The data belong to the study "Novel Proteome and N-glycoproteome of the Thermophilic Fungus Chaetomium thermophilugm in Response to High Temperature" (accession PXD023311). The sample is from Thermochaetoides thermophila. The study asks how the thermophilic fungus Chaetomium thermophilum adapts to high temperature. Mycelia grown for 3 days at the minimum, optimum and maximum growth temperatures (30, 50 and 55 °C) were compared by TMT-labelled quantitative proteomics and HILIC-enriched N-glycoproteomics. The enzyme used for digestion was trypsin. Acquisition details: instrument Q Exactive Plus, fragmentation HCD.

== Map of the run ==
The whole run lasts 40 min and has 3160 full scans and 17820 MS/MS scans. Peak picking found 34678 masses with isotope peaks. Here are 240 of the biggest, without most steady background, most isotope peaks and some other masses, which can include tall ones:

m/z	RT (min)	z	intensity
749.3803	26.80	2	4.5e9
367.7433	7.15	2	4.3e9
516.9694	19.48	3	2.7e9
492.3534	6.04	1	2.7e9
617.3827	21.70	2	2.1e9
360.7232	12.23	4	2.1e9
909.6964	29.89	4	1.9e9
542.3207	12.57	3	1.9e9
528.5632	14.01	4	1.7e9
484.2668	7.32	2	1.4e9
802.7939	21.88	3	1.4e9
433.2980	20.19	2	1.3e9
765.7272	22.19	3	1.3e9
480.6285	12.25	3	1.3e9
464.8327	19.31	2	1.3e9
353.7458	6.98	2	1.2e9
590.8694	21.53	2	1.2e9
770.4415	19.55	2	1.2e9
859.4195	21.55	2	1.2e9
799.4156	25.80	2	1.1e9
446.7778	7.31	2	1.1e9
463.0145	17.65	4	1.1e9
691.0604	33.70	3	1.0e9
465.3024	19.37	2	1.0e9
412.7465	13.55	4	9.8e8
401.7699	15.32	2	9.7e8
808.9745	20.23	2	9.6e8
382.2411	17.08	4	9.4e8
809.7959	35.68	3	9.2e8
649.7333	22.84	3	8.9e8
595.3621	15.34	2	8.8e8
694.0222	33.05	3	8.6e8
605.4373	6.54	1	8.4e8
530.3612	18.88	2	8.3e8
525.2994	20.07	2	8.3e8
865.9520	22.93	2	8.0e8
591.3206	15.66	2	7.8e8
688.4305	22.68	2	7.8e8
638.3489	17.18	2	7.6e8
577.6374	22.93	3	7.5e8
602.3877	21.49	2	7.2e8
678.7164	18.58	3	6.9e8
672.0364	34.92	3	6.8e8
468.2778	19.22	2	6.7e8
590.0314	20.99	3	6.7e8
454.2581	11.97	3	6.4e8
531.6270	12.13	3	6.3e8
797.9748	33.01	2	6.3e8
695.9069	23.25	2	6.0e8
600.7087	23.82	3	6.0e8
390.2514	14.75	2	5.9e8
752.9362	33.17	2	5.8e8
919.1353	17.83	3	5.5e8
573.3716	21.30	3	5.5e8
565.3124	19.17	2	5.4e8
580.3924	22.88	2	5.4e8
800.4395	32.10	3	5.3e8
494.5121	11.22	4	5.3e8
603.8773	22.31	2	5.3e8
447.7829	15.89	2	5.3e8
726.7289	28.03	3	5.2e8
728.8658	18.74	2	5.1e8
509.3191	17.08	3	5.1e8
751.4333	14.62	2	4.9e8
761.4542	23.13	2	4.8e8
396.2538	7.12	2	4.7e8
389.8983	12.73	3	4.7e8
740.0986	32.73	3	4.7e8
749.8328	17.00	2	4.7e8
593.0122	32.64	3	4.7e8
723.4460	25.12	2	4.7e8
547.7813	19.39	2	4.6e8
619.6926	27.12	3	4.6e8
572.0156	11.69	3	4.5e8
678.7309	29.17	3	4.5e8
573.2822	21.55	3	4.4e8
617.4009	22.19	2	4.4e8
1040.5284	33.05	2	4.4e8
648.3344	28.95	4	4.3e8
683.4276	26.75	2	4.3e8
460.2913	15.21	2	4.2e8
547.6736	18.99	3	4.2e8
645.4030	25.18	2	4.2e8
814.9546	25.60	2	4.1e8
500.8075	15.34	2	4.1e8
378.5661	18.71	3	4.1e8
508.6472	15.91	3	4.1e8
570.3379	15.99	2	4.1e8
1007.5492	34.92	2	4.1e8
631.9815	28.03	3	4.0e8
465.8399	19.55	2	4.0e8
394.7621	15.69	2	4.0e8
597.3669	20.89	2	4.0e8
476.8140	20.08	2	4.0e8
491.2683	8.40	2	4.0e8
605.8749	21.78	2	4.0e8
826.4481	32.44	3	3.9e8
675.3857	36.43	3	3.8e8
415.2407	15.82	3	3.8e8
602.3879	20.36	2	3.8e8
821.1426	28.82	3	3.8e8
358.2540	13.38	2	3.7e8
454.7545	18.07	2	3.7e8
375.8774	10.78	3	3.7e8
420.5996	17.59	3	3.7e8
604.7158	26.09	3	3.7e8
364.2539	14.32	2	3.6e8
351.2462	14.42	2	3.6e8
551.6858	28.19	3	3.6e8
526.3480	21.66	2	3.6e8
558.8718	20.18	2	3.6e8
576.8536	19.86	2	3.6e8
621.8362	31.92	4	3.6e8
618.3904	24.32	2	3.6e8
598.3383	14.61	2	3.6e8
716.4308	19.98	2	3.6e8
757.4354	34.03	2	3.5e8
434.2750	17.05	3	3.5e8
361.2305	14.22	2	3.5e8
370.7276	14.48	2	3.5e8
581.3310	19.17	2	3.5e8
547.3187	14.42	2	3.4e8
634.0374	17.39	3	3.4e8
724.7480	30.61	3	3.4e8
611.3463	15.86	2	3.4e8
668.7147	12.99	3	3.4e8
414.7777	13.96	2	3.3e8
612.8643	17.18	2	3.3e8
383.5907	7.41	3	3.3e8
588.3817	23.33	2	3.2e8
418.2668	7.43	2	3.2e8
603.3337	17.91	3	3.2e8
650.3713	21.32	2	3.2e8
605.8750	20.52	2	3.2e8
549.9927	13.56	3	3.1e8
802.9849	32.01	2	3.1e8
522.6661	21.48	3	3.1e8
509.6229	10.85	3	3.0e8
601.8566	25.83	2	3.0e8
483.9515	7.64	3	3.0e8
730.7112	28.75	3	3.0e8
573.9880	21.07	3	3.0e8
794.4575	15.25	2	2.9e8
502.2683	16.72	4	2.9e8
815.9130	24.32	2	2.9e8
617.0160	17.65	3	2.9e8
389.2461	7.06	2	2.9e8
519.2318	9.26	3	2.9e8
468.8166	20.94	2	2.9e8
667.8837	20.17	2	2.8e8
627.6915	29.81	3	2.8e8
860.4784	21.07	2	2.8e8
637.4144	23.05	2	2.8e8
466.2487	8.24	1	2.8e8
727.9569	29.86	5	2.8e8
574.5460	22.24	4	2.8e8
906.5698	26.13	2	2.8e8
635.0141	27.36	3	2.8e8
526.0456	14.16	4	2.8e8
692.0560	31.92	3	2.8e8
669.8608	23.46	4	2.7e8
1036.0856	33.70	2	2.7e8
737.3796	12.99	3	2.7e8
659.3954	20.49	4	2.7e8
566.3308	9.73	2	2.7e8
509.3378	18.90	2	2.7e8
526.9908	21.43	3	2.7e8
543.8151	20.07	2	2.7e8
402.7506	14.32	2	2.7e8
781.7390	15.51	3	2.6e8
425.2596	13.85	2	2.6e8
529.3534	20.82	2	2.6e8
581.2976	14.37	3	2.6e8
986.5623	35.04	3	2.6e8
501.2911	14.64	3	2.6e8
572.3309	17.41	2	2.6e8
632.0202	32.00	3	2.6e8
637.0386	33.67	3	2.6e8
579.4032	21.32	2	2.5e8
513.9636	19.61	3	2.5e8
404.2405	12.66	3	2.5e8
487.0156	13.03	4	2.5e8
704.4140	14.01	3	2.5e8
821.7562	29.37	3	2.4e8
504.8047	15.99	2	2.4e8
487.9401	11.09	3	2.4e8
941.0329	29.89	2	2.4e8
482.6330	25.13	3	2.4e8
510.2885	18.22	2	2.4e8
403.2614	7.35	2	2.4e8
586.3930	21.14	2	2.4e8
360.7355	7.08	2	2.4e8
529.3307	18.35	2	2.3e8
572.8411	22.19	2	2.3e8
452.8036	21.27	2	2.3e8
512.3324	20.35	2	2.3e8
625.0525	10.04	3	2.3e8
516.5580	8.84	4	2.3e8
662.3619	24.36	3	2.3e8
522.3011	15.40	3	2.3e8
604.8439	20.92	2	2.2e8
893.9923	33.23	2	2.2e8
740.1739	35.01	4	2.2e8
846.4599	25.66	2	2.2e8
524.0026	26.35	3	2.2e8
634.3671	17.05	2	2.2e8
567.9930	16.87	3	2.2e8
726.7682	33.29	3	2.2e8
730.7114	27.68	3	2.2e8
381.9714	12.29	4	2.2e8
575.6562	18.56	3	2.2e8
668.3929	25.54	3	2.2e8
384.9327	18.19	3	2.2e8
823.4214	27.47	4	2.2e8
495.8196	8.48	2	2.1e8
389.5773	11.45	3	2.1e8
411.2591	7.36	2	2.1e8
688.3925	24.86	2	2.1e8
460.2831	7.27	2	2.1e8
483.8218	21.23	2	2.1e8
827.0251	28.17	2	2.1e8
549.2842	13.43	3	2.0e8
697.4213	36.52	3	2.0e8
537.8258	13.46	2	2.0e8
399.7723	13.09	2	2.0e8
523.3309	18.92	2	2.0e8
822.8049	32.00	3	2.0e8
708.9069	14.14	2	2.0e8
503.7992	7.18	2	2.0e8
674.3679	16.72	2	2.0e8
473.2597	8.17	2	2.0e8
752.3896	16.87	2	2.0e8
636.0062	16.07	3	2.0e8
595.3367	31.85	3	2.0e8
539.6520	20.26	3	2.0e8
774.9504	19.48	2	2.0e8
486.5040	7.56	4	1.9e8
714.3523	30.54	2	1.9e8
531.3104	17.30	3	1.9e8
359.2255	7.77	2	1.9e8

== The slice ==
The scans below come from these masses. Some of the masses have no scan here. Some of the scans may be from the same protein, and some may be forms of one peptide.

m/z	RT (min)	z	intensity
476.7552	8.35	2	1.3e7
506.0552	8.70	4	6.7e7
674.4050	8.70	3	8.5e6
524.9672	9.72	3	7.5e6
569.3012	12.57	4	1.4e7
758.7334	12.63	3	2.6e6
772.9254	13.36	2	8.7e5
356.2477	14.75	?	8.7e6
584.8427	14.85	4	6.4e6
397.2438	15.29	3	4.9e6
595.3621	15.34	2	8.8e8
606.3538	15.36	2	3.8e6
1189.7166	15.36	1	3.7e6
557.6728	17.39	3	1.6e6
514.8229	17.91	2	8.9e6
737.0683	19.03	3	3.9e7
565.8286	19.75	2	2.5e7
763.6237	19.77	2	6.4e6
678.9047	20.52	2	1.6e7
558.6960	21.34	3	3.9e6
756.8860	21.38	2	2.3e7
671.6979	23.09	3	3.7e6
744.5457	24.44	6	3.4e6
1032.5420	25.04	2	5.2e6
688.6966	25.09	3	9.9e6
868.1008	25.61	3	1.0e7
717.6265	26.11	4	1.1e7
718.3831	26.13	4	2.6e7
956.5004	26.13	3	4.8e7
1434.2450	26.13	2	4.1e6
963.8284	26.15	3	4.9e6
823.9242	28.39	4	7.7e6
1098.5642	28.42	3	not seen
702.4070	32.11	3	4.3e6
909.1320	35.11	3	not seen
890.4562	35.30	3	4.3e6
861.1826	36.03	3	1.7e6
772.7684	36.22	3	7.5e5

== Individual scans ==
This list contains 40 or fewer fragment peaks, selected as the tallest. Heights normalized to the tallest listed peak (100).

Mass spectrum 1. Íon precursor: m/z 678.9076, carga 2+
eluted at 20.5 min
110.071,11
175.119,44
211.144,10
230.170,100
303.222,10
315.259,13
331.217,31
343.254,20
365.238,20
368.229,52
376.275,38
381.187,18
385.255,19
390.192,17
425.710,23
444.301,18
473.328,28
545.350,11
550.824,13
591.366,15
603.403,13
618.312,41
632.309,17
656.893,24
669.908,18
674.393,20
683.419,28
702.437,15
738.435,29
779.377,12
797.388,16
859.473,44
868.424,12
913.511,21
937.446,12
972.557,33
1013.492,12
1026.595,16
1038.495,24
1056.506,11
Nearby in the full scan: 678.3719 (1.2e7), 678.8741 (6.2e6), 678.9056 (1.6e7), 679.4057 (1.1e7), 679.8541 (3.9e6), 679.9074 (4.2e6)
Marked peaks:
230.170 whole tag
368.229 y3-NH3
859.473 b7
175.119 y1
972.557 b8
331.217 b1
683.419 y7
913.511 y9
674.393 b4
385.255 y3
669.908 precursor-H2O++
444.301 b2
1026.595 y10
545.350 b3
303.222 a1
Leading candidate: [TMT6plex]-TLTEAGGIPLR
Match confidence: very high
Apparently also in the isolation window: [TMT6plex]-LC[Carbamidomethyl]DFGSAK[TMT6plex] (2+, m/z 678.37): y1 376.275, y4 591.366, b3 618.312, y5 738.435, y7 1013.492

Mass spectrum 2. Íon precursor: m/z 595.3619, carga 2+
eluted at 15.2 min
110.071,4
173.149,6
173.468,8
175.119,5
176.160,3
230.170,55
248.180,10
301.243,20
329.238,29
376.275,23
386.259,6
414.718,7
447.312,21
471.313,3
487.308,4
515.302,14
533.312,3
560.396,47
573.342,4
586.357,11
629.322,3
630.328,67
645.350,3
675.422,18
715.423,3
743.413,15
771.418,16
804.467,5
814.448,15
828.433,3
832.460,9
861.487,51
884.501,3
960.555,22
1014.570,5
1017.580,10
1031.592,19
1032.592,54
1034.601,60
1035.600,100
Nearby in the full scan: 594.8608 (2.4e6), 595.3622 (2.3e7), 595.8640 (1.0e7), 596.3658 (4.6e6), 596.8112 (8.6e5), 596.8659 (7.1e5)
Marked peaks:
630.328 b4
230.170 whole tag
861.487 y6
560.396 y3
329.238 b1
376.275 y1
447.312 y2
301.243 a1
675.422 y4
743.413 b5
814.448 b6
515.302 b3
586.357 precursor-H2O++
386.259 b2
804.467 y5
487.308 a3
Leading candidate: [TMT6plex]-VGEDIAK[TMT6plex]
Match confidence: very high

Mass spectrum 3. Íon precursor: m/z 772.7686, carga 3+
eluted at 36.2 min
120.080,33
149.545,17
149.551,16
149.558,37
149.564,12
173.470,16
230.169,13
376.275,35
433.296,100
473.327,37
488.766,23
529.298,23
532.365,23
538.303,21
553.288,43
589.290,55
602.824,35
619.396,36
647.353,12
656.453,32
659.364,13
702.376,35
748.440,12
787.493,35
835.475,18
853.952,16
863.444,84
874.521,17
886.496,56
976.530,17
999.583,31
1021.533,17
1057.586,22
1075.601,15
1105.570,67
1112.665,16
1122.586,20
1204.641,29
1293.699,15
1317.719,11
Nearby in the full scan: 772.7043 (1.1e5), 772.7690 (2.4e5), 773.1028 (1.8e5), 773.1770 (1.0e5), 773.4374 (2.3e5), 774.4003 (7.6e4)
Marked peaks:
863.444 b6
1105.570 b8
886.496 y8
589.290 y5
702.376 y6
120.080 immonium F
999.583 y9
1204.641 b9
976.530 b7
1112.665 y10
230.169 whole tag
1317.719 b10
Leading candidate: [TMT6plex]-FVNTGDIEVLLIALPESTR
Match confidence: high

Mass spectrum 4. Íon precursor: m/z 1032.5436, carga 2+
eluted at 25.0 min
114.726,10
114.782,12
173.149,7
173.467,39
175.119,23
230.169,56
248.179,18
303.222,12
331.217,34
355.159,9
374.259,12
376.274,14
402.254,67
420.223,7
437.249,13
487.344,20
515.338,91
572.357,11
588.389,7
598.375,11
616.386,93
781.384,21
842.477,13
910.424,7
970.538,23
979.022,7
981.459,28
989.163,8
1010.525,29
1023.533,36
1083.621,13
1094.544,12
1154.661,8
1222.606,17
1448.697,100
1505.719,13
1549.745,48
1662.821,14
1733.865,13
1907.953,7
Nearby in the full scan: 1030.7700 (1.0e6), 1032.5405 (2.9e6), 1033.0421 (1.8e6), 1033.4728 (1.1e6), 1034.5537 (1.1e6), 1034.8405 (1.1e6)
Marked peaks:
1448.697 y12
616.386 b4
515.338 b3
402.254 b2
230.169 whole tag
1549.745 y13
1023.533 precursor-H2O++
331.217 b1
981.459 y8
970.538 b7
175.119 y1
781.384 y6
487.344 a3
1222.606 y10
1662.821 y14
437.249 y3
1083.621 b8
1733.865 y15
842.477 b6
303.222 a1
374.259 a2
1094.544 y9
598.375 b4-H2O
355.159 internal PEQ
1154.661 b9
910.424 y7
588.389 a4
420.223 y3-NH3
Leading candidate: [TMT6plex]-TAITPEQIAENTEYVR
Match confidence: very high

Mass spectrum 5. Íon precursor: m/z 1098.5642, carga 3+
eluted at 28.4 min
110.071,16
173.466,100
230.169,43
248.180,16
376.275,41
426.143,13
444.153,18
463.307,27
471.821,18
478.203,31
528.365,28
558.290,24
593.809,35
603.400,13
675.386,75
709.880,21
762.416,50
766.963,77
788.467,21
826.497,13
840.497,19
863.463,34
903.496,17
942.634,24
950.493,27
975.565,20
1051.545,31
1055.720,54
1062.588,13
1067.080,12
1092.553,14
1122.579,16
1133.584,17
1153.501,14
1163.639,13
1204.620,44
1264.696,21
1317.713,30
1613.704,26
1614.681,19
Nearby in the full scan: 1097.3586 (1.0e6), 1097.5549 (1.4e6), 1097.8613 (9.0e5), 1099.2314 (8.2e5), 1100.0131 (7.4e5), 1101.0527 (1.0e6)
Marked peaks:
766.963 b10++
1055.720 b5
230.169 whole tag
478.203 internal PGAHD
528.365 b5++
463.307 b4-NH3++
1613.704 y14
942.634 b4
840.497 b11++
471.821 b4++
110.071 immonium H
1092.553 precursor-NH3+++
1153.501 y10
Leading candidate: [TMT6plex]-LK[TMT6plex]ELIPGAHDFPSFEANASC[Carbamidomethyl]QFEAR with an M+1 precursor
Match confidence: low

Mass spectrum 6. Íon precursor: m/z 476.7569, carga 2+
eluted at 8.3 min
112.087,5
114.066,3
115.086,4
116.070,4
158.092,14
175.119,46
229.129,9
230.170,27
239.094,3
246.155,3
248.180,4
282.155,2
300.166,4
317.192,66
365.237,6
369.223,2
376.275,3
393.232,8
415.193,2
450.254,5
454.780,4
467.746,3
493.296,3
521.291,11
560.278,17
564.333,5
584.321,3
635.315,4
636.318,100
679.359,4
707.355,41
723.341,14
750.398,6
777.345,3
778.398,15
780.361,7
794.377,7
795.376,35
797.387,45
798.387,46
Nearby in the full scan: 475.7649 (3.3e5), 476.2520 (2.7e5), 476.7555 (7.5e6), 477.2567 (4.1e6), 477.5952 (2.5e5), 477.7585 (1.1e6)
Marked peaks:
636.318 b4
317.192 y3
175.119 y1
707.355 b5
230.170 whole tag
560.278 y6
778.398 b6
158.092 y1-NH3
521.291 b3
229.129 y2-NH3
393.232 b1
750.398 a6
365.237 a1
450.254 b2
112.087 immonium R-NH3
679.359 a5
300.166 y3-NH3
467.746 precursor-H2O++
493.296 a3
246.155 y2
415.193 y4-NH3
Leading candidate: [TMT6plex]-YGADAAR
Match confidence: very high

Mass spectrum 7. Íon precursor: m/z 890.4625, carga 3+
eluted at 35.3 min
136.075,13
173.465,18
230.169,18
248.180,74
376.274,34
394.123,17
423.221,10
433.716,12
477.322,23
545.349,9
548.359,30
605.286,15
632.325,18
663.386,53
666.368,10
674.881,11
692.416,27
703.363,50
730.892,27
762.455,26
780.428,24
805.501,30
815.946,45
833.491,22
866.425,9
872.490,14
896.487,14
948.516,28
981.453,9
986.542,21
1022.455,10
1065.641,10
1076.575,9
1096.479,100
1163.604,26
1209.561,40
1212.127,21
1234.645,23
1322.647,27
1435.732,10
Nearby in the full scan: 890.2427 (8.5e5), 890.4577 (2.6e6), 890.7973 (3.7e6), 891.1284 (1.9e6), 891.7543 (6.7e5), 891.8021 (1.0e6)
Marked peaks:
1096.479 b8
663.386 y4
703.363 b5
1209.561 b9
376.274 y1
548.359 y3
948.516 y7
1322.647 b10
762.455 y5
1163.604 y9
477.322 y2
1234.645 y10
833.491 y6
632.325 b4
230.169 whole tag
394.123 internal YDD
136.075 immonium Y
1435.732 b11
866.425 b6
981.453 b7
1076.575 y8
Leading candidate: [TMT6plex]-EMAAAYDDILIASQDAVDATK[TMT6plex]
Match confidence: very high

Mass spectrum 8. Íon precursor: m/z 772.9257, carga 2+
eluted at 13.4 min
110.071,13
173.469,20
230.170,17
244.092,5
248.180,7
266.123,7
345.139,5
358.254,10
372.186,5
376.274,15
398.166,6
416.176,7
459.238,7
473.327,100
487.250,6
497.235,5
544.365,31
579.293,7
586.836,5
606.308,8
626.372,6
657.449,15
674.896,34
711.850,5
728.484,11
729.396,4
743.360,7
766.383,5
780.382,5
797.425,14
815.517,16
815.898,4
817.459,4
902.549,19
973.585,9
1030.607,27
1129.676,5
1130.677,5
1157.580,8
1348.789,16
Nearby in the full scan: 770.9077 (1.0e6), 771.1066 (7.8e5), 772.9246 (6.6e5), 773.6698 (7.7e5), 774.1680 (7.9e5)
Marked peaks:
473.327 y2
544.365 y3
1030.607 y9
902.549 y7
230.170 whole tag
815.517 y6
657.449 y4
376.274 y1
728.484 y5
973.585 y8
416.176 b5
398.166 b5-H2O
345.139 internal TGGE
497.235 b6-H2O
1130.677 y10 iso1
1129.676 y10
244.092 internal GGE
Leading candidate: ATGGEVGASSALAPK[TMT6plex]
Match confidence: very high

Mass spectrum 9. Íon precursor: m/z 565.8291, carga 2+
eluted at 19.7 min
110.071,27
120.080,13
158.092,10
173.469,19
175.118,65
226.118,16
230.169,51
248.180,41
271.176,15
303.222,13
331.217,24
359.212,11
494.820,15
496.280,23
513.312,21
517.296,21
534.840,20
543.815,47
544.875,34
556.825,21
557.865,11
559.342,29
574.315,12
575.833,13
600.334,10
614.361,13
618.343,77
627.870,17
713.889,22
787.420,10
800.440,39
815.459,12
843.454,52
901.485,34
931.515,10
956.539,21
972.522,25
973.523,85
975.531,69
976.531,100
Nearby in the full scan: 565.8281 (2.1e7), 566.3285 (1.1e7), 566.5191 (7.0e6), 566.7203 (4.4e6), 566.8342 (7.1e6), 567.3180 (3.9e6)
Marked peaks:
618.343 b3
175.118 y1
843.454 b5
230.169 whole tag
800.440 y6
331.217 b1
513.312 y4
517.296 b2
956.539 b6
556.825 precursor-H2O++
271.176 y2-NH3
614.361 y5
303.222 a1
815.459 a5
600.334 b3-H2O
158.092 y1-NH3
Leading candidate: [TMT6plex]-TWTPQLR
Match confidence: very high

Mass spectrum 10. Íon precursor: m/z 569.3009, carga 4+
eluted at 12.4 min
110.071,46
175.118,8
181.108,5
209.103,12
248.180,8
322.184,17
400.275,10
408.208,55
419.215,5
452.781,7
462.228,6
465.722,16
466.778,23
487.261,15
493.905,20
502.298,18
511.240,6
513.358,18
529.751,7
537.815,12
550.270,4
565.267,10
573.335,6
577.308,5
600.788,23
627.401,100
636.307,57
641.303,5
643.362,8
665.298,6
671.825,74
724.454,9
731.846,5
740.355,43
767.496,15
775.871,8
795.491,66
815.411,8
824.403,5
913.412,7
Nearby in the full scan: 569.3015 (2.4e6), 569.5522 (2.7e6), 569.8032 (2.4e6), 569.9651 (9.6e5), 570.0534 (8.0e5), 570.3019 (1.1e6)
Marked peaks:
627.401 b4
671.825 y14++
795.491 b6
636.307 y13++
408.208 y7++
110.071 immonium H
740.355 y15++
600.788 y12++
466.778 b7++
493.905 y15+++
513.358 b3
502.298 b8++
322.184 y5++
465.722 y8++
487.261 y4
767.496 a6
209.103 internal AH
537.815 b9++
400.275 b2
565.267 y11++
724.454 b5
643.362 y5
815.411 y7
775.871 y16++
175.118 y1
529.751 y10++
913.412 y8-NH3
573.335 b10++
824.403 y17++
731.846 y15-NH3++
181.108 internal AH-CO
Leading candidate: [TMT6plex]-GLLNPAHAAAAGAN[Deamidated]GDRPQSR
Match confidence: very high

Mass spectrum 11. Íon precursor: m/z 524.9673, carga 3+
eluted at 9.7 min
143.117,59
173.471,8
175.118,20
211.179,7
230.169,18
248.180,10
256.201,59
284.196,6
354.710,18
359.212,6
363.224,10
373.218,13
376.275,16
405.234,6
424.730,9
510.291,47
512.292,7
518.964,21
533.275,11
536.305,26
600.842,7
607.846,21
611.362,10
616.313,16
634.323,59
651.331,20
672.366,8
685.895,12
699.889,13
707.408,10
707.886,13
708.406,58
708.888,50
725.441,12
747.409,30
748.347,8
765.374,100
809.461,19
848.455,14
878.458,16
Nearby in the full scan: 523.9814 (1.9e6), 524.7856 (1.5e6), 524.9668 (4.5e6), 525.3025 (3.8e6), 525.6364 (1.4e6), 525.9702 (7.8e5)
Marked peaks:
634.323 b4
747.409 b5
607.846 y11++
518.964 precursor-H2O+++
175.118 y1
809.461 y7-NH3
354.710 y6-NH3++
230.169 whole tag
616.313 b4-H2O
848.455 b6
699.889 b11++
373.218 y3
725.441 y6
533.275 b3
611.362 y5-NH3
363.224 y6++
512.292 y4-NH3
600.842 b9++
359.212 b1
405.234 y7-NH3++
Leading candidate: [TMT6plex]-ESSTITPVRPTR
Match confidence: very high

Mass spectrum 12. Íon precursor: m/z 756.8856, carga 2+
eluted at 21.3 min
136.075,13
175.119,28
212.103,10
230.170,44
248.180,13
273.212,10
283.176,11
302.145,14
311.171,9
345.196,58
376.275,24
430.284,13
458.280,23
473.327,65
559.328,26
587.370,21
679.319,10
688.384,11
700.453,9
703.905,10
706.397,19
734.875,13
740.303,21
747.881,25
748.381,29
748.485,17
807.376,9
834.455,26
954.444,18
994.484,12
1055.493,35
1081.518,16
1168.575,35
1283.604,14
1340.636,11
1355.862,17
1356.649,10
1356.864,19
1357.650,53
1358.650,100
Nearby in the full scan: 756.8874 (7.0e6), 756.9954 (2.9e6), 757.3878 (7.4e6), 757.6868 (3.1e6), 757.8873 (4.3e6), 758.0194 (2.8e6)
Marked peaks:
345.196 b1
230.170 whole tag
1168.575 y10
1055.493 y9
748.381 precursor-H2O++ iso1
175.119 y1
559.328 b3
834.455 b5
747.881 precursor-H2O++
458.280 b2
706.397 b4
954.444 y8
1081.518 b7
302.145 y3-NH3
430.284 a2
994.484 b6
688.384 b4-H2O
679.319 y6
807.376 y7
Leading candidate: [TMT6plex]-DITFQC[Carbamidomethyl]SLGSR
Match confidence: very high

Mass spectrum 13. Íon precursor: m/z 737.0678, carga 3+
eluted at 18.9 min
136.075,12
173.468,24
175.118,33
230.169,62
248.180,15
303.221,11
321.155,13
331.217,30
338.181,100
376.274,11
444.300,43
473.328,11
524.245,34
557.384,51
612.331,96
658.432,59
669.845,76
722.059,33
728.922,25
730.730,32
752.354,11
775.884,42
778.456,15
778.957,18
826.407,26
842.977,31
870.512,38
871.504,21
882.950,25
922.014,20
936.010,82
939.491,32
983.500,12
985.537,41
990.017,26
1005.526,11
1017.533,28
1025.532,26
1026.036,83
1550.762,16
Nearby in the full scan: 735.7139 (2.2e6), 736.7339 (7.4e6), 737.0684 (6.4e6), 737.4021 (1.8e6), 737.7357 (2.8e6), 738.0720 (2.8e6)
Marked peaks:
338.181 y2
612.331 y8++
936.010 b13++
669.845 y9++
230.169 whole tag
658.432 b4
557.384 b3
444.300 b2
775.884 y11++
985.537 b7
870.512 b6
524.245 y4
175.118 y1
939.491 y14++
730.730 precursor-H2O+++
842.977 b11++
331.217 b1
1017.533 b14++
826.407 y12++
728.922 b9++
882.950 y13++
778.957 b10++ iso1
1550.762 y11
778.456 b10++
321.155 y2-NH3
136.075 immonium Y
303.221 a1
752.354 y6
Leading candidate: [TMT6plex]-TLLTPDDNK[TMT6plex]VEGEYR with an M+1 precursor
Match confidence: very high

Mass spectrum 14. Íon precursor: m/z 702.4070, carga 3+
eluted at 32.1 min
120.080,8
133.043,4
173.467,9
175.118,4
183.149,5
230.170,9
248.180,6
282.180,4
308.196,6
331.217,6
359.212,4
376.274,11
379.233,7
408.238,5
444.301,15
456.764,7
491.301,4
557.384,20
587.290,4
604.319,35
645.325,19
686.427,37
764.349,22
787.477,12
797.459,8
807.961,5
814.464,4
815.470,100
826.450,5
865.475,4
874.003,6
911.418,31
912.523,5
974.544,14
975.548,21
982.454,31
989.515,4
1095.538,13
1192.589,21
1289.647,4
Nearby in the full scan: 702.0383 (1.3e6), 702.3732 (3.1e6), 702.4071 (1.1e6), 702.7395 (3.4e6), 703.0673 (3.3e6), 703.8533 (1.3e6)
Marked peaks:
376.274 y1
230.170 whole tag
874.003 y10++
331.217 a1
807.961 b9++
865.475 b10++
359.212 b1
491.301 y2
Leading candidate: [TMT6plex]-EWIEEIIK[TMT6plex]DDK[TMT6plex]
Match confidence: high
Apparently also in the isolation window: [TMT6plex]-TIIEEPPLAFC[Carbamidomethyl]PFQGR (3+, m/z 702.04): y1 175.118, b2 444.301, b3 557.384, y5 604.319, b4 686.427, y6 764.349, b5 815.470, y7 911.418, b6 912.523, y8 982.454, y9 1095.538, y10 1192.589, y11 1289.647

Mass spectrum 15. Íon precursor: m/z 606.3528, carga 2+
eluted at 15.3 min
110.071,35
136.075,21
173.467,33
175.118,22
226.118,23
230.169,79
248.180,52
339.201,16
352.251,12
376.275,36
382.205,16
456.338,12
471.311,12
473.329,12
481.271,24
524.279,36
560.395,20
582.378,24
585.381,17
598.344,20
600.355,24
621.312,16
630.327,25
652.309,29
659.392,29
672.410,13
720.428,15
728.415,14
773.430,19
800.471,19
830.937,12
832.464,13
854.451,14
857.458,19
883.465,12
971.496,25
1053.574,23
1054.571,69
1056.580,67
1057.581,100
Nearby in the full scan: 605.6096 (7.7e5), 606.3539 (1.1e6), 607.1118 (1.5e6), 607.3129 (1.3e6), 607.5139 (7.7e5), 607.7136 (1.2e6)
Marked peaks:
230.169 whole tag
376.275 y1
652.309 b4
560.395 y3
883.465 y6
Leading candidate: [TMT6plex]-VGEDIAK[TMT6plex] and a sodium ion in place of a proton (+21.982 Da), position not fixed by the fragments
Match confidence: very low

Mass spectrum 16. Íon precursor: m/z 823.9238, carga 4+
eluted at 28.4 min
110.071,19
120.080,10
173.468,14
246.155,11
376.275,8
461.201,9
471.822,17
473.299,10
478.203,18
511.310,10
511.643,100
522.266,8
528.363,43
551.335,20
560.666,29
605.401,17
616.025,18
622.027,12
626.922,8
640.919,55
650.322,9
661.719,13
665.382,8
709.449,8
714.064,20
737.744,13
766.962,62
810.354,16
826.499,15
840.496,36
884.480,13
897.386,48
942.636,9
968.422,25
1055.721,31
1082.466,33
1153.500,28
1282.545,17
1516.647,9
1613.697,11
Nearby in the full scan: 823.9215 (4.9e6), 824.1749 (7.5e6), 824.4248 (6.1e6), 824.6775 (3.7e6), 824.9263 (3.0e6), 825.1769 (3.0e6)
Marked peaks:
511.643 b10+++
766.962 b10++
640.919 b8++
897.386 y7
528.363 b5++
840.496 b11++
1082.466 y9
1055.721 b5
560.666 b11+++
1153.500 y10
968.422 y8
714.064 b15+++
110.071 immonium H
478.203 internal PGAHD
605.401 b7++
1282.545 y11
471.822 b4++
810.354 y6
737.744 b16+++
622.027 b13+++
246.155 y2
1613.697 y14
473.299 b9+++
120.080 immonium F
650.322 y5
1516.647 y13
461.201 internal PSFE
942.636 b4
522.266 y4
709.449 b9++
Leading candidate: [TMT6plex]-LK[TMT6plex]ELIPGAHDFPSFEANASC[Carbamidomethyl]QFEAR
Match confidence: very high

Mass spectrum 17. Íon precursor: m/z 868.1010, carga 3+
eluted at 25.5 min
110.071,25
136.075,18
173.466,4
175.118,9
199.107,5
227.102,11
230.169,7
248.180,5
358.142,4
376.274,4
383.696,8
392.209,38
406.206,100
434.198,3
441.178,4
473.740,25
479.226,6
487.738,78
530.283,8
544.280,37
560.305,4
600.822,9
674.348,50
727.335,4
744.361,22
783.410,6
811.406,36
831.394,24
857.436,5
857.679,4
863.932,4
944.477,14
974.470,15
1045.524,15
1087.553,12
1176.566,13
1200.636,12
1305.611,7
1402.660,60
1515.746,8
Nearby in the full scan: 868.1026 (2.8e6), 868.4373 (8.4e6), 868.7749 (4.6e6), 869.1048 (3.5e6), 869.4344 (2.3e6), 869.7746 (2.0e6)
Marked peaks:
406.206 b5++
487.738 b6++
1402.660 y13
674.348 b4
544.280 b7++
811.406 b5
110.071 immonium H
831.394 y8
744.361 y7
136.075 immonium Y
1045.524 y10
974.470 b6
944.477 y9
1176.566 y11
1087.553 b7
1200.636 b8
227.102 internal PE
175.118 y1
600.822 b8++
1515.746 y14
230.169 whole tag
1305.611 y12
783.410 a5
479.226 b6-NH3++
199.107 internal PE-CO
560.305 b3
727.335 y7-NH3
358.142 internal PEM
434.198 y4
Leading candidate: [TMT6plex]-VC[Carbamidomethyl]ANHYILPEMTLSPNVGSDR
Match confidence: very high

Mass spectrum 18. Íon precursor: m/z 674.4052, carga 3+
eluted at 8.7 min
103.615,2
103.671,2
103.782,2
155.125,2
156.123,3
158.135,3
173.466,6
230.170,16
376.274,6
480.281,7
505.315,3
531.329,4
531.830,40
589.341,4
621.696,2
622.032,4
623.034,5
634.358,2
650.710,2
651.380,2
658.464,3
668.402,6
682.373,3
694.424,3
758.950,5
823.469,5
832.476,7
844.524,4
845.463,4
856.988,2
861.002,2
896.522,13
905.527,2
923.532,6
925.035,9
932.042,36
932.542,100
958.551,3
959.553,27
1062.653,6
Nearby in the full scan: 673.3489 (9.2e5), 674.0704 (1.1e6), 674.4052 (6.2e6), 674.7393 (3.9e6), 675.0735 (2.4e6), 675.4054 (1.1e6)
Marked peaks:
531.830 y5++
959.553 b5
230.170 whole tag
480.281 b5++
668.402 precursor-H2O+++
376.274 y1
1062.653 y5
758.950 b8++
823.469 b9++
844.524 b4
589.341 y6++
505.315 y2
694.424 b7++
682.373 y8++
658.464 b2
861.002 y9++
634.358 y3
Leading candidate: [TMT6plex]-AK[TMT6plex]GEDAK[TMT6plex]EEK[TMT6plex]
Match confidence: very high

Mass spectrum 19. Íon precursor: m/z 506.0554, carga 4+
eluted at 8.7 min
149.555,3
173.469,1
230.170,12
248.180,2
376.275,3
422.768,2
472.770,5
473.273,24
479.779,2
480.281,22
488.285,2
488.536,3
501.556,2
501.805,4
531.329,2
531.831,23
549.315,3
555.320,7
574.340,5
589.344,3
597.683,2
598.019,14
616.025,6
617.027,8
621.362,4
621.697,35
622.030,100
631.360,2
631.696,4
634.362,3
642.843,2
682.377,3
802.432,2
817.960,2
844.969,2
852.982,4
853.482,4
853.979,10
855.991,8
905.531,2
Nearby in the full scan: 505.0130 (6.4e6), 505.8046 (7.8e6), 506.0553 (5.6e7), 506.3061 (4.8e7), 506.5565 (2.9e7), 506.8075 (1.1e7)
The same neutral mass as scan 18, in a different charge state and at about the same time. Shared peaks include scan 18's b5++, y1, y3, y5++, y6++ and y8++.
Marked peaks:
531.831 y5++
480.281 b5++
230.170 whole tag
574.340 y9+++
501.805 precursor-H2O++++ iso1
682.377 y8++
376.275 y1
589.344 y6++
549.315 b9+++
634.362 y3
422.768 b4++
501.556 precursor-H2O++++
Leading candidate: [TMT6plex]-AK[TMT6plex]GEDAK[TMT6plex]EEK[TMT6plex]
Match confidence: very high

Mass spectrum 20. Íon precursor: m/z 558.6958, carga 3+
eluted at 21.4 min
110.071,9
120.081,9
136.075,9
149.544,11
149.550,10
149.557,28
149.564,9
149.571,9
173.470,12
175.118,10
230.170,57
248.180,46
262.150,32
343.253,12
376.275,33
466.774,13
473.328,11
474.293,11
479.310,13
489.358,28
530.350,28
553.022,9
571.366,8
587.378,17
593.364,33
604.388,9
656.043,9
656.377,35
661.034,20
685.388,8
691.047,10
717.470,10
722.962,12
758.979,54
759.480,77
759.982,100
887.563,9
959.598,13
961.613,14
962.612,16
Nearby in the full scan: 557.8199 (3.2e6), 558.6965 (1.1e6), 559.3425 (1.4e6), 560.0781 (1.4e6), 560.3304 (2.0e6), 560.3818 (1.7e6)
Marked peaks:
230.170 whole tag
376.275 y1
593.364 b6++
489.358 y2
479.310 b4++
343.253 b1
717.470 y4
604.388 y3
553.022 precursor-NH3+++
Leading candidate: [TMT6plex]-LK[TMT6plex]QELDLK[TMT6plex]
Match confidence: very high

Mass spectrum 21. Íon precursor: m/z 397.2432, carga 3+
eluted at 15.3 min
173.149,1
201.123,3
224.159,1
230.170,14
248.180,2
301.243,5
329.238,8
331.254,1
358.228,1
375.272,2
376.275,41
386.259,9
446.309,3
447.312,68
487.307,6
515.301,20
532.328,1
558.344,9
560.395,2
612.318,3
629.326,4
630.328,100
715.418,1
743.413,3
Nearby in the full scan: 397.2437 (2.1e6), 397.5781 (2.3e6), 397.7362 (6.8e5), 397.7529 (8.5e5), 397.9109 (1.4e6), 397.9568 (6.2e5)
The same neutral mass as scan 2, in a different charge state and at about the same time. Recurring here: scan 2's b1, b2, b3, b4, b5, y1, y2 and y3.
Marked peaks:
630.328 b4
447.312 y2
376.275 y1
515.301 b3
230.170 whole tag
386.259 b2
329.238 b1
487.307 a3
301.243 a1
743.413 b5
612.318 b4-H2O
560.395 y3
715.418 a5
224.159 y2++
Leading candidate: [TMT6plex]-VGEDIAK[TMT6plex]
Match confidence: very high

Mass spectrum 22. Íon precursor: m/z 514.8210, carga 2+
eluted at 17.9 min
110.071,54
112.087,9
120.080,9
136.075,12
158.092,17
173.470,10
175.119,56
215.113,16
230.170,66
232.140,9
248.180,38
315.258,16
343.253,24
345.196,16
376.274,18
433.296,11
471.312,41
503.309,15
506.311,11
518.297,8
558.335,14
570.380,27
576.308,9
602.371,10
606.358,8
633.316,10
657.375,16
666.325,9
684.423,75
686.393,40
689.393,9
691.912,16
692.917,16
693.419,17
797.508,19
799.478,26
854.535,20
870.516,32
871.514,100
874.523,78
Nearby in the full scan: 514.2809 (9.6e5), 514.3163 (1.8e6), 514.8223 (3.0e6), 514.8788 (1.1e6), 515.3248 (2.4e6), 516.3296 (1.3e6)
Marked peaks:
684.423 b4
230.170 whole tag
175.119 y1
471.312 b2
686.393 y6
570.380 b3
343.253 b1
854.535 b6
797.508 b5
158.092 y1-NH3
315.258 a1
215.113 y2-NH3
558.335 y5
506.311 precursor-NH3++
232.140 y2
112.087 immonium R-NH3
Leading candidate: [TMT6plex]-LQVNIGR
Match confidence: very high

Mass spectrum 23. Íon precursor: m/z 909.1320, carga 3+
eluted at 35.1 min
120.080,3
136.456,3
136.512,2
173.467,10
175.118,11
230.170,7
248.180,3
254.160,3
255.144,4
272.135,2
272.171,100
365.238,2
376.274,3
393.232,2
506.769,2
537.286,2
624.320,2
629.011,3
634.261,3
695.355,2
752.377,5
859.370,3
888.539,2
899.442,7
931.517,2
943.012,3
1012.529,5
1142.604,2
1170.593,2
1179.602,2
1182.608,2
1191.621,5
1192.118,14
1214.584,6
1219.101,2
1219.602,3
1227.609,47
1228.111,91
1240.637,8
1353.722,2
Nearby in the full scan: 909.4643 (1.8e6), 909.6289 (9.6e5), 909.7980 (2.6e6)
Marked peaks:
272.171 y2
1228.111 b20++ iso1
1227.609 b20++
175.118 y1
1240.637 b10
899.442 b7
230.170 whole tag
752.377 b6
1012.529 b8
255.144 y2-NH3
1219.602 b20-NH3++ iso1
254.160 y2-H2O
120.080 immonium F
695.355 b5
393.232 b1
624.320 b4
272.135 internal RD
537.286 b3
1219.101 b20-NH3++
1353.722 b11
365.238 a1
Leading candidate: [TMT6plex]-YGSSAGFILDLLELC[Carbamidomethyl]ANERDPR
Match confidence: very high

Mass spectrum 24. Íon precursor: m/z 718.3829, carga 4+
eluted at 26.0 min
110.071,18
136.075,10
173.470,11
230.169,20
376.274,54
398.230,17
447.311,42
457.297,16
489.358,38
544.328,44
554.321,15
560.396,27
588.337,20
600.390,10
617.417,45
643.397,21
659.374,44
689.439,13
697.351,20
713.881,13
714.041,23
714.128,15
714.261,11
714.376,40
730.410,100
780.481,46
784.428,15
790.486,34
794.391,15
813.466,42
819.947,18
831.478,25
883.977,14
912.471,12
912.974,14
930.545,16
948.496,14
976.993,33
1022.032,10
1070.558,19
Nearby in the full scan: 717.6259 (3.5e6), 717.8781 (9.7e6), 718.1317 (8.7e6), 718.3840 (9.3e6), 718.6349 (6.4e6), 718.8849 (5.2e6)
Marked peaks:
376.274 y1
544.328 b4
447.311 y2
813.466 b7-H2O
790.486 y5
560.396 y3
831.478 b7
643.397 b5
230.169 whole tag
930.545 b8
689.439 y4
136.075 immonium Y
Leading candidate: [TMT6plex]-GTGVVTSVPSDSPDDYATVTELAK[TMT6plex] with an M+3 precursor
Match confidence: high

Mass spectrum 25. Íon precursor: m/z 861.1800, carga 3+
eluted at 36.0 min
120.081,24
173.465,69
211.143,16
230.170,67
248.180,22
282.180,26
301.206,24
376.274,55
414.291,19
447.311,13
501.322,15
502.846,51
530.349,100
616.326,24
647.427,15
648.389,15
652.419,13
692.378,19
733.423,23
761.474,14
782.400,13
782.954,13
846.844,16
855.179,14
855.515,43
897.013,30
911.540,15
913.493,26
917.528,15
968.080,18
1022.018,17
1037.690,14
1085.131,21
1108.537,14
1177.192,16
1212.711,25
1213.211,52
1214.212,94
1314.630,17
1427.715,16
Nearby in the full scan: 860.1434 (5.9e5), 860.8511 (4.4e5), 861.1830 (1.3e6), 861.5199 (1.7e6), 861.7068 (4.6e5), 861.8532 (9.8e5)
Marked peaks:
230.170 whole tag
376.274 y1
502.846 y5++
855.515 precursor-NH3+++
120.081 immonium F
301.206 b1
414.291 b2
917.528 b7-H2O
648.389 b4
647.427 y4
501.322 b3
761.474 b5
855.179 precursor-H2O+++
652.419 y8++
Leading candidate: [TMT6plex]-ALSFLSSTLEALDK[TMT6plex]GTLK[TMT6plex]
Match confidence: very high

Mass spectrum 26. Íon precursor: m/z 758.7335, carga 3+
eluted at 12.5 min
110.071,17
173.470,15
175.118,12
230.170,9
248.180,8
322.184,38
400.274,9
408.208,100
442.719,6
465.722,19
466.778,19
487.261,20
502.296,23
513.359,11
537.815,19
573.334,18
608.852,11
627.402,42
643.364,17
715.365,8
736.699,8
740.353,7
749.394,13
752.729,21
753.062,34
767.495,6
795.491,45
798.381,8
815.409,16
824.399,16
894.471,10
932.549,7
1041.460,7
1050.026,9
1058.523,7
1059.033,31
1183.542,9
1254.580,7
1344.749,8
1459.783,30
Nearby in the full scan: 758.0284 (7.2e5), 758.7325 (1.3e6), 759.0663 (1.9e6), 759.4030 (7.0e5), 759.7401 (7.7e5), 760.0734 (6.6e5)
The same neutral mass as scan 10, at another charge and at about the same time. The peaks in common include that scan's y4, y5, y5++, y7, y7++, y8++, y15++ and y17++.
Marked peaks:
408.208 y7++
795.491 b6
627.402 b4
322.184 y5++
753.062 precursor-NH3+++
1459.783 b14
502.296 b8++
752.729 precursor-H2O+++
487.261 y4
466.778 b7++
537.815 b9++
465.722 y8++
573.334 b10++
110.071 immonium H
643.364 y5
815.409 y7
824.399 y17++
175.118 y1
513.359 b3
608.852 b11++
894.471 b17++
230.170 whole tag
400.274 b2
1183.542 y12-NH3
1344.749 b13
798.381 y7-NH3
932.549 b7
1041.460 y10-NH3
1254.580 y13-NH3
740.353 y15++
767.495 a6
Leading candidate: [TMT6plex]-GLLNPAHAAAAGAN[Deamidated]GDRPQSR
Match confidence: very high

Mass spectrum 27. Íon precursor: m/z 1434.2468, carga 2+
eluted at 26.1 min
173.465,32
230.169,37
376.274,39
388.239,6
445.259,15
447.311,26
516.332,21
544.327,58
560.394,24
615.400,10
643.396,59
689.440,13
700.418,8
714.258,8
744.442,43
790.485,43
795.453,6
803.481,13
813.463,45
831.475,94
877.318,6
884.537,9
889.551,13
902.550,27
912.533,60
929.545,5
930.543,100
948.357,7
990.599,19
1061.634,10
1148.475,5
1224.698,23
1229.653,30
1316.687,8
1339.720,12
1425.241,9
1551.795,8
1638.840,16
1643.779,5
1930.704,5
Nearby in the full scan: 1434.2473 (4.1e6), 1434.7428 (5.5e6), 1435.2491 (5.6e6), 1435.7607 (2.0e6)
Marked peaks:
930.543 b8
831.475 b7
912.533 b8-H2O
643.396 b5
544.327 b4
813.463 b7-H2O
744.442 b6
790.485 y5
376.274 y1
230.169 whole tag
1229.653 b11
902.550 a8
447.311 y2
560.394 y3
1224.698 y9
516.332 a4
990.599 y7
1638.840 y13
445.259 b3
889.551 y6
803.481 a7
689.440 y4
1339.720 y10
615.400 a5
1061.634 y8
1425.241 precursor-H2O++
1551.795 y12
1316.687 b12
388.239 b2
1643.779 b15
Leading candidate: [TMT6plex]-GTGVVTSVPSDSPDDYATVTELAK[TMT6plex]
Match confidence: very high

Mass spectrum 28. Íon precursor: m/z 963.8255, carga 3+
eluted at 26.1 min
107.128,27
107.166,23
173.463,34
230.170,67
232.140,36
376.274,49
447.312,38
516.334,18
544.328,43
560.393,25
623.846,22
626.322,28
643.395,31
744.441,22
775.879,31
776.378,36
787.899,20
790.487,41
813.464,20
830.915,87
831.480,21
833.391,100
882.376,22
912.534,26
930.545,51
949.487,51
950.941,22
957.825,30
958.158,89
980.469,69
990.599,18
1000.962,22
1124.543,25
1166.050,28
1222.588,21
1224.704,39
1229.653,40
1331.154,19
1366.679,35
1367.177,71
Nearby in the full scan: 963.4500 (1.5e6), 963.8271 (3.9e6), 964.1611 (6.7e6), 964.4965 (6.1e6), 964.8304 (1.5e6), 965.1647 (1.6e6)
Marked peaks: nothing assigned
Leading candidate: none found

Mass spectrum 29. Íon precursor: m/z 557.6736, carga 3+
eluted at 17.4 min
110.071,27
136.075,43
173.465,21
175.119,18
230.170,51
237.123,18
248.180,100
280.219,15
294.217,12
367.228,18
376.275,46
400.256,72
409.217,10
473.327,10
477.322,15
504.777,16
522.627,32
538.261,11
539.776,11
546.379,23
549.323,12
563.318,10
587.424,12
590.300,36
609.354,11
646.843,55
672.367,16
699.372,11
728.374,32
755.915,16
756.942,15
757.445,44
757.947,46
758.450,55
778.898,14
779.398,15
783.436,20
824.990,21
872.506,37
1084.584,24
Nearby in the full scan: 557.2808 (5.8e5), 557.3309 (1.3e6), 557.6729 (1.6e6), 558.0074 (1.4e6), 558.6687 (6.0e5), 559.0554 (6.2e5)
Marked peaks:
400.256 b3++
230.170 whole tag
376.275 y1
136.075 immonium Y
872.506 y5
1084.584 y7
546.379 y3
587.424 b1
294.217 b1++
563.318 b5++
Leading candidate: [TMT6plex]-K[TMT6plex]PDYYGIK[TMT6plex]
Match confidence: high

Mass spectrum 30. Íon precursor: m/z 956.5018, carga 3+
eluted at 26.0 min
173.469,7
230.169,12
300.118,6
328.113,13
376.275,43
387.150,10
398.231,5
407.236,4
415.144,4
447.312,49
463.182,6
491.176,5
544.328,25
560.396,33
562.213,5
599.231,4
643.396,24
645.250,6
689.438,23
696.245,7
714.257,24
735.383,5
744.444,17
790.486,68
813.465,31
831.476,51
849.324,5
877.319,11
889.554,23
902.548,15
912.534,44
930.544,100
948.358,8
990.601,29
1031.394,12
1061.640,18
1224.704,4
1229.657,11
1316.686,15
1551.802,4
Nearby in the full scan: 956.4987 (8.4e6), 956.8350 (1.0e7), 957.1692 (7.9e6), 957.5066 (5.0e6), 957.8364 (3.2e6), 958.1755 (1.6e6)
Same neutral mass as scan 27, in a different charge state and at about the same time. The peaks in common include that scan's y3, y4, y5, y6, y7, y8, y9 and y12.
Marked peaks:
930.544 b8
790.486 y5
831.476 b7
447.312 y2
912.534 b8-H2O
376.275 y1
560.396 y3
813.465 b7-H2O
990.601 y7
544.328 b4
643.396 b5
889.554 y6
689.438 y4
1061.640 y8
744.444 b6
1316.686 b12
902.548 a8
328.113 internal PDD
230.169 whole tag
1229.657 b11
387.150 internal PSDS
300.118 internal PSD
562.213 internal PDDYA
491.176 internal PDDY
599.231 internal PSDSPD
1224.704 y9
1551.802 y12
415.144 internal DSPD
Leading candidate: [TMT6plex]-GTGVVTSVPSDSPDDYATVTELAK[TMT6plex]
Match confidence: very high

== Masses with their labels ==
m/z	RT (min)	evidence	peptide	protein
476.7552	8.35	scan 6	[TMT6plex]-YGADAAR	leucine--tRNA ligase (G0S1Z5)
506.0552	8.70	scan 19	[TMT6plex]-AK[TMT6plex]GEDAK[TMT6plex]EEK[TMT6plex]	Ran-specific GTPase-activating protein 1-like protein (G0S6K6)
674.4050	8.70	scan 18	[TMT6plex]-AK[TMT6plex]GEDAK[TMT6plex]EEK[TMT6plex]	Ran-specific GTPase-activating protein 1-like protein (G0S6K6)
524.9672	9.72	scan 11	[TMT6plex]-ESSTITPVRPTR	Putative fork head protein (G0S6Y3)
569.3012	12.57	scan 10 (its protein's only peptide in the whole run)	[TMT6plex]-GLLNPAHAAAAGAN[Deamidated]GDRPQSR	Uncharacterized protein (G0S1E0) (rests on one peptide)
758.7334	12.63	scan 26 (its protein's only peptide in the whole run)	[TMT6plex]-GLLNPAHAAAAGAN[Deamidated]GDRPQSR	Uncharacterized protein (G0S1E0) (rests on one peptide)
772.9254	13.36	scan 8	ATGGEVGASSALAPK[TMT6plex]	60S ribosomal protein L12-like protein (G0SGH8)
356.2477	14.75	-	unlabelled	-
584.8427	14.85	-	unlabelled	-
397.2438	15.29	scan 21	[TMT6plex]-VGEDIAK[TMT6plex]	60S ribosomal protein L12-like protein (G0SGH8)
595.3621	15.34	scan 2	[TMT6plex]-VGEDIAK[TMT6plex]	60S ribosomal protein L12-like protein (G0SGH8)
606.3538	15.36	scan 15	[TMT6plex]-VGEDIAK[TMT6plex] and a sodium ion in place of a proton (+21.982 Da), position not fixed by the fragments (only a guess)	60S ribosomal protein L12-like protein (G0SGH8), if the peptide is right
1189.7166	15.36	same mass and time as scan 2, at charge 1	[TMT6plex]-VGEDIAK[TMT6plex]	60S ribosomal protein L12-like protein (G0SGH8)
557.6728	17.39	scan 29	[TMT6plex]-K[TMT6plex]PDYYGIK[TMT6plex]	leucine--tRNA ligase (G0S1Z5)
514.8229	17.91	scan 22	[TMT6plex]-LQVNIGR	Putative fork head protein (G0S6Y3)
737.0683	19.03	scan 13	[TMT6plex]-TLLTPDDNK[TMT6plex]VEGEYR with an M+1 precursor	Phosphoribosylformylglycinamidine synthase (G0S4K1)
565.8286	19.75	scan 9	[TMT6plex]-TWTPQLR	Phosphoribosylformylglycinamidine synthase (G0S4K1)
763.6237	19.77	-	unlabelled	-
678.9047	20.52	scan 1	[TMT6plex]-TLTEAGGIPLR	Phosphoribosylformylglycinamidine synthase (G0S4K1)
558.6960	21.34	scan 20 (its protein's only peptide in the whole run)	[TMT6plex]-LK[TMT6plex]QELDLK[TMT6plex]	Structural maintenance of chromosomes protein (G0S5H7) (rests on one peptide)
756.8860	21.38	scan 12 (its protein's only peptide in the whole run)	[TMT6plex]-DITFQC[Carbamidomethyl]SLGSR	Elongation factor 3 (G0S468) (rests on one peptide)
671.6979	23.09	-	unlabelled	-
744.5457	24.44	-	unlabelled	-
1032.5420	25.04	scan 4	[TMT6plex]-TAITPEQIAENTEYVR	Signal recognition particle subunit SRP68 (G0S5V2)
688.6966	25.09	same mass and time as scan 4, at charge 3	[TMT6plex]-TAITPEQIAENTEYVR	Signal recognition particle subunit SRP68 (G0S5V2)
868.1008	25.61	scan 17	[TMT6plex]-VC[Carbamidomethyl]ANHYILPEMTLSPNVGSDR	Ran-specific GTPase-activating protein 1-like protein (G0S6K6)
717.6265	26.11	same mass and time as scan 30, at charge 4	[TMT6plex]-GTGVVTSVPSDSPDDYATVTELAK[TMT6plex]	leucine--tRNA ligase (G0S1Z5)
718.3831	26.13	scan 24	[TMT6plex]-GTGVVTSVPSDSPDDYATVTELAK[TMT6plex] with an M+3 precursor	leucine--tRNA ligase (G0S1Z5)
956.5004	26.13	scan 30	[TMT6plex]-GTGVVTSVPSDSPDDYATVTELAK[TMT6plex]	leucine--tRNA ligase (G0S1Z5)
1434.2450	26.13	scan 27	[TMT6plex]-GTGVVTSVPSDSPDDYATVTELAK[TMT6plex]	leucine--tRNA ligase (G0S1Z5)
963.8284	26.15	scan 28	unlabelled	-
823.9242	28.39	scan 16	[TMT6plex]-LK[TMT6plex]ELIPGAHDFPSFEANASC[Carbamidomethyl]QFEAR	Phosphoribosylformylglycinamidine synthase (G0S4K1)
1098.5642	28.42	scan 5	[TMT6plex]-LK[TMT6plex]ELIPGAHDFPSFEANASC[Carbamidomethyl]QFEAR with an M+1 precursor (uncertain)	Phosphoribosylformylglycinamidine synthase (G0S4K1), if the peptide is right
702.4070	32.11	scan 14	[TMT6plex]-EWIEEIIK[TMT6plex]DDK[TMT6plex]	leucine--tRNA ligase (G0S1Z5)
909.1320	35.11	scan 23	[TMT6plex]-YGSSAGFILDLLELC[Carbamidomethyl]ANERDPR	MMS19 nucleotide excision repair protein (G0S092)
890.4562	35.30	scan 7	[TMT6plex]-EMAAAYDDILIASQDAVDATK[TMT6plex]	Signal recognition particle subunit SRP68 (G0S5V2)
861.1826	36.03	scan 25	[TMT6plex]-ALSFLSSTLEALDK[TMT6plex]GTLK[TMT6plex]	MMS19 nucleotide excision repair protein (G0S092)
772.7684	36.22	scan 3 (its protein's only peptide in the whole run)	[TMT6plex]-FVNTGDIEVLLIALPESTR	Vacuolar sorting protein Vps3844 C-terminal domain-containing protein (G0SI55) (rests on one peptide)

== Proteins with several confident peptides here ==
- Scans 1, 9, 13 and 16: 4 peptides of Phosphoribosylformylglycinamidine synthase (CTHT_0031290, G0S4K1, Chaetomium thermophilum). These scans cover residues 397-411, 851-857, 1197-1221 and 1267-1277 of its 1355 residues. Scan 5 may belong here too.
- Scans 2, 8 and 21: 2 peptides of 60S ribosomal protein L12-like protein (CTHT_0066380, G0SGH8, Chaetomium thermophilum). These scans cover residues 17-31 and 42-48 of its 165 residues. Scan 15 may belong here too.
- Scans 4 and 7: 2 peptides of Signal recognition particle subunit SRP68 (CTHT_0033730, G0S5V2, Chaetomium thermophilum). These scans cover residues 52-67 and 293-313 of its 628 residues.
- Scans 6, 14, 24, 27, 29 and 30: 4 peptides of leucine--tRNA ligase (CTHT_0015400, G0S1Z5, Chaetomium thermophilum). These scans cover residues 421-452, 771-777 and 809-819 of its 1121 residues.
- Scans 11 and 22: 2 peptides of Putative fork head protein (CTHT_0027300, G0S6Y3, Chaetomium thermophilum). These scans cover residues 121-127 and 471-482 of its 751 residues.
- Scans 17, 18 and 19: 2 peptides of Ran-specific GTPase-activating protein 1-like protein (CTHT_0026550, G0S6K6, Chaetomium thermophilum). These scans cover residues 149-169 and 220-229 of its 240 residues.
- Scans 23 and 25: 2 peptides of MMS19 nucleotide excision repair protein (CTHT_0009200, G0S092, Chaetomium thermophilum). These scans cover residues 105-122 and 232-253 of its 1228 residues.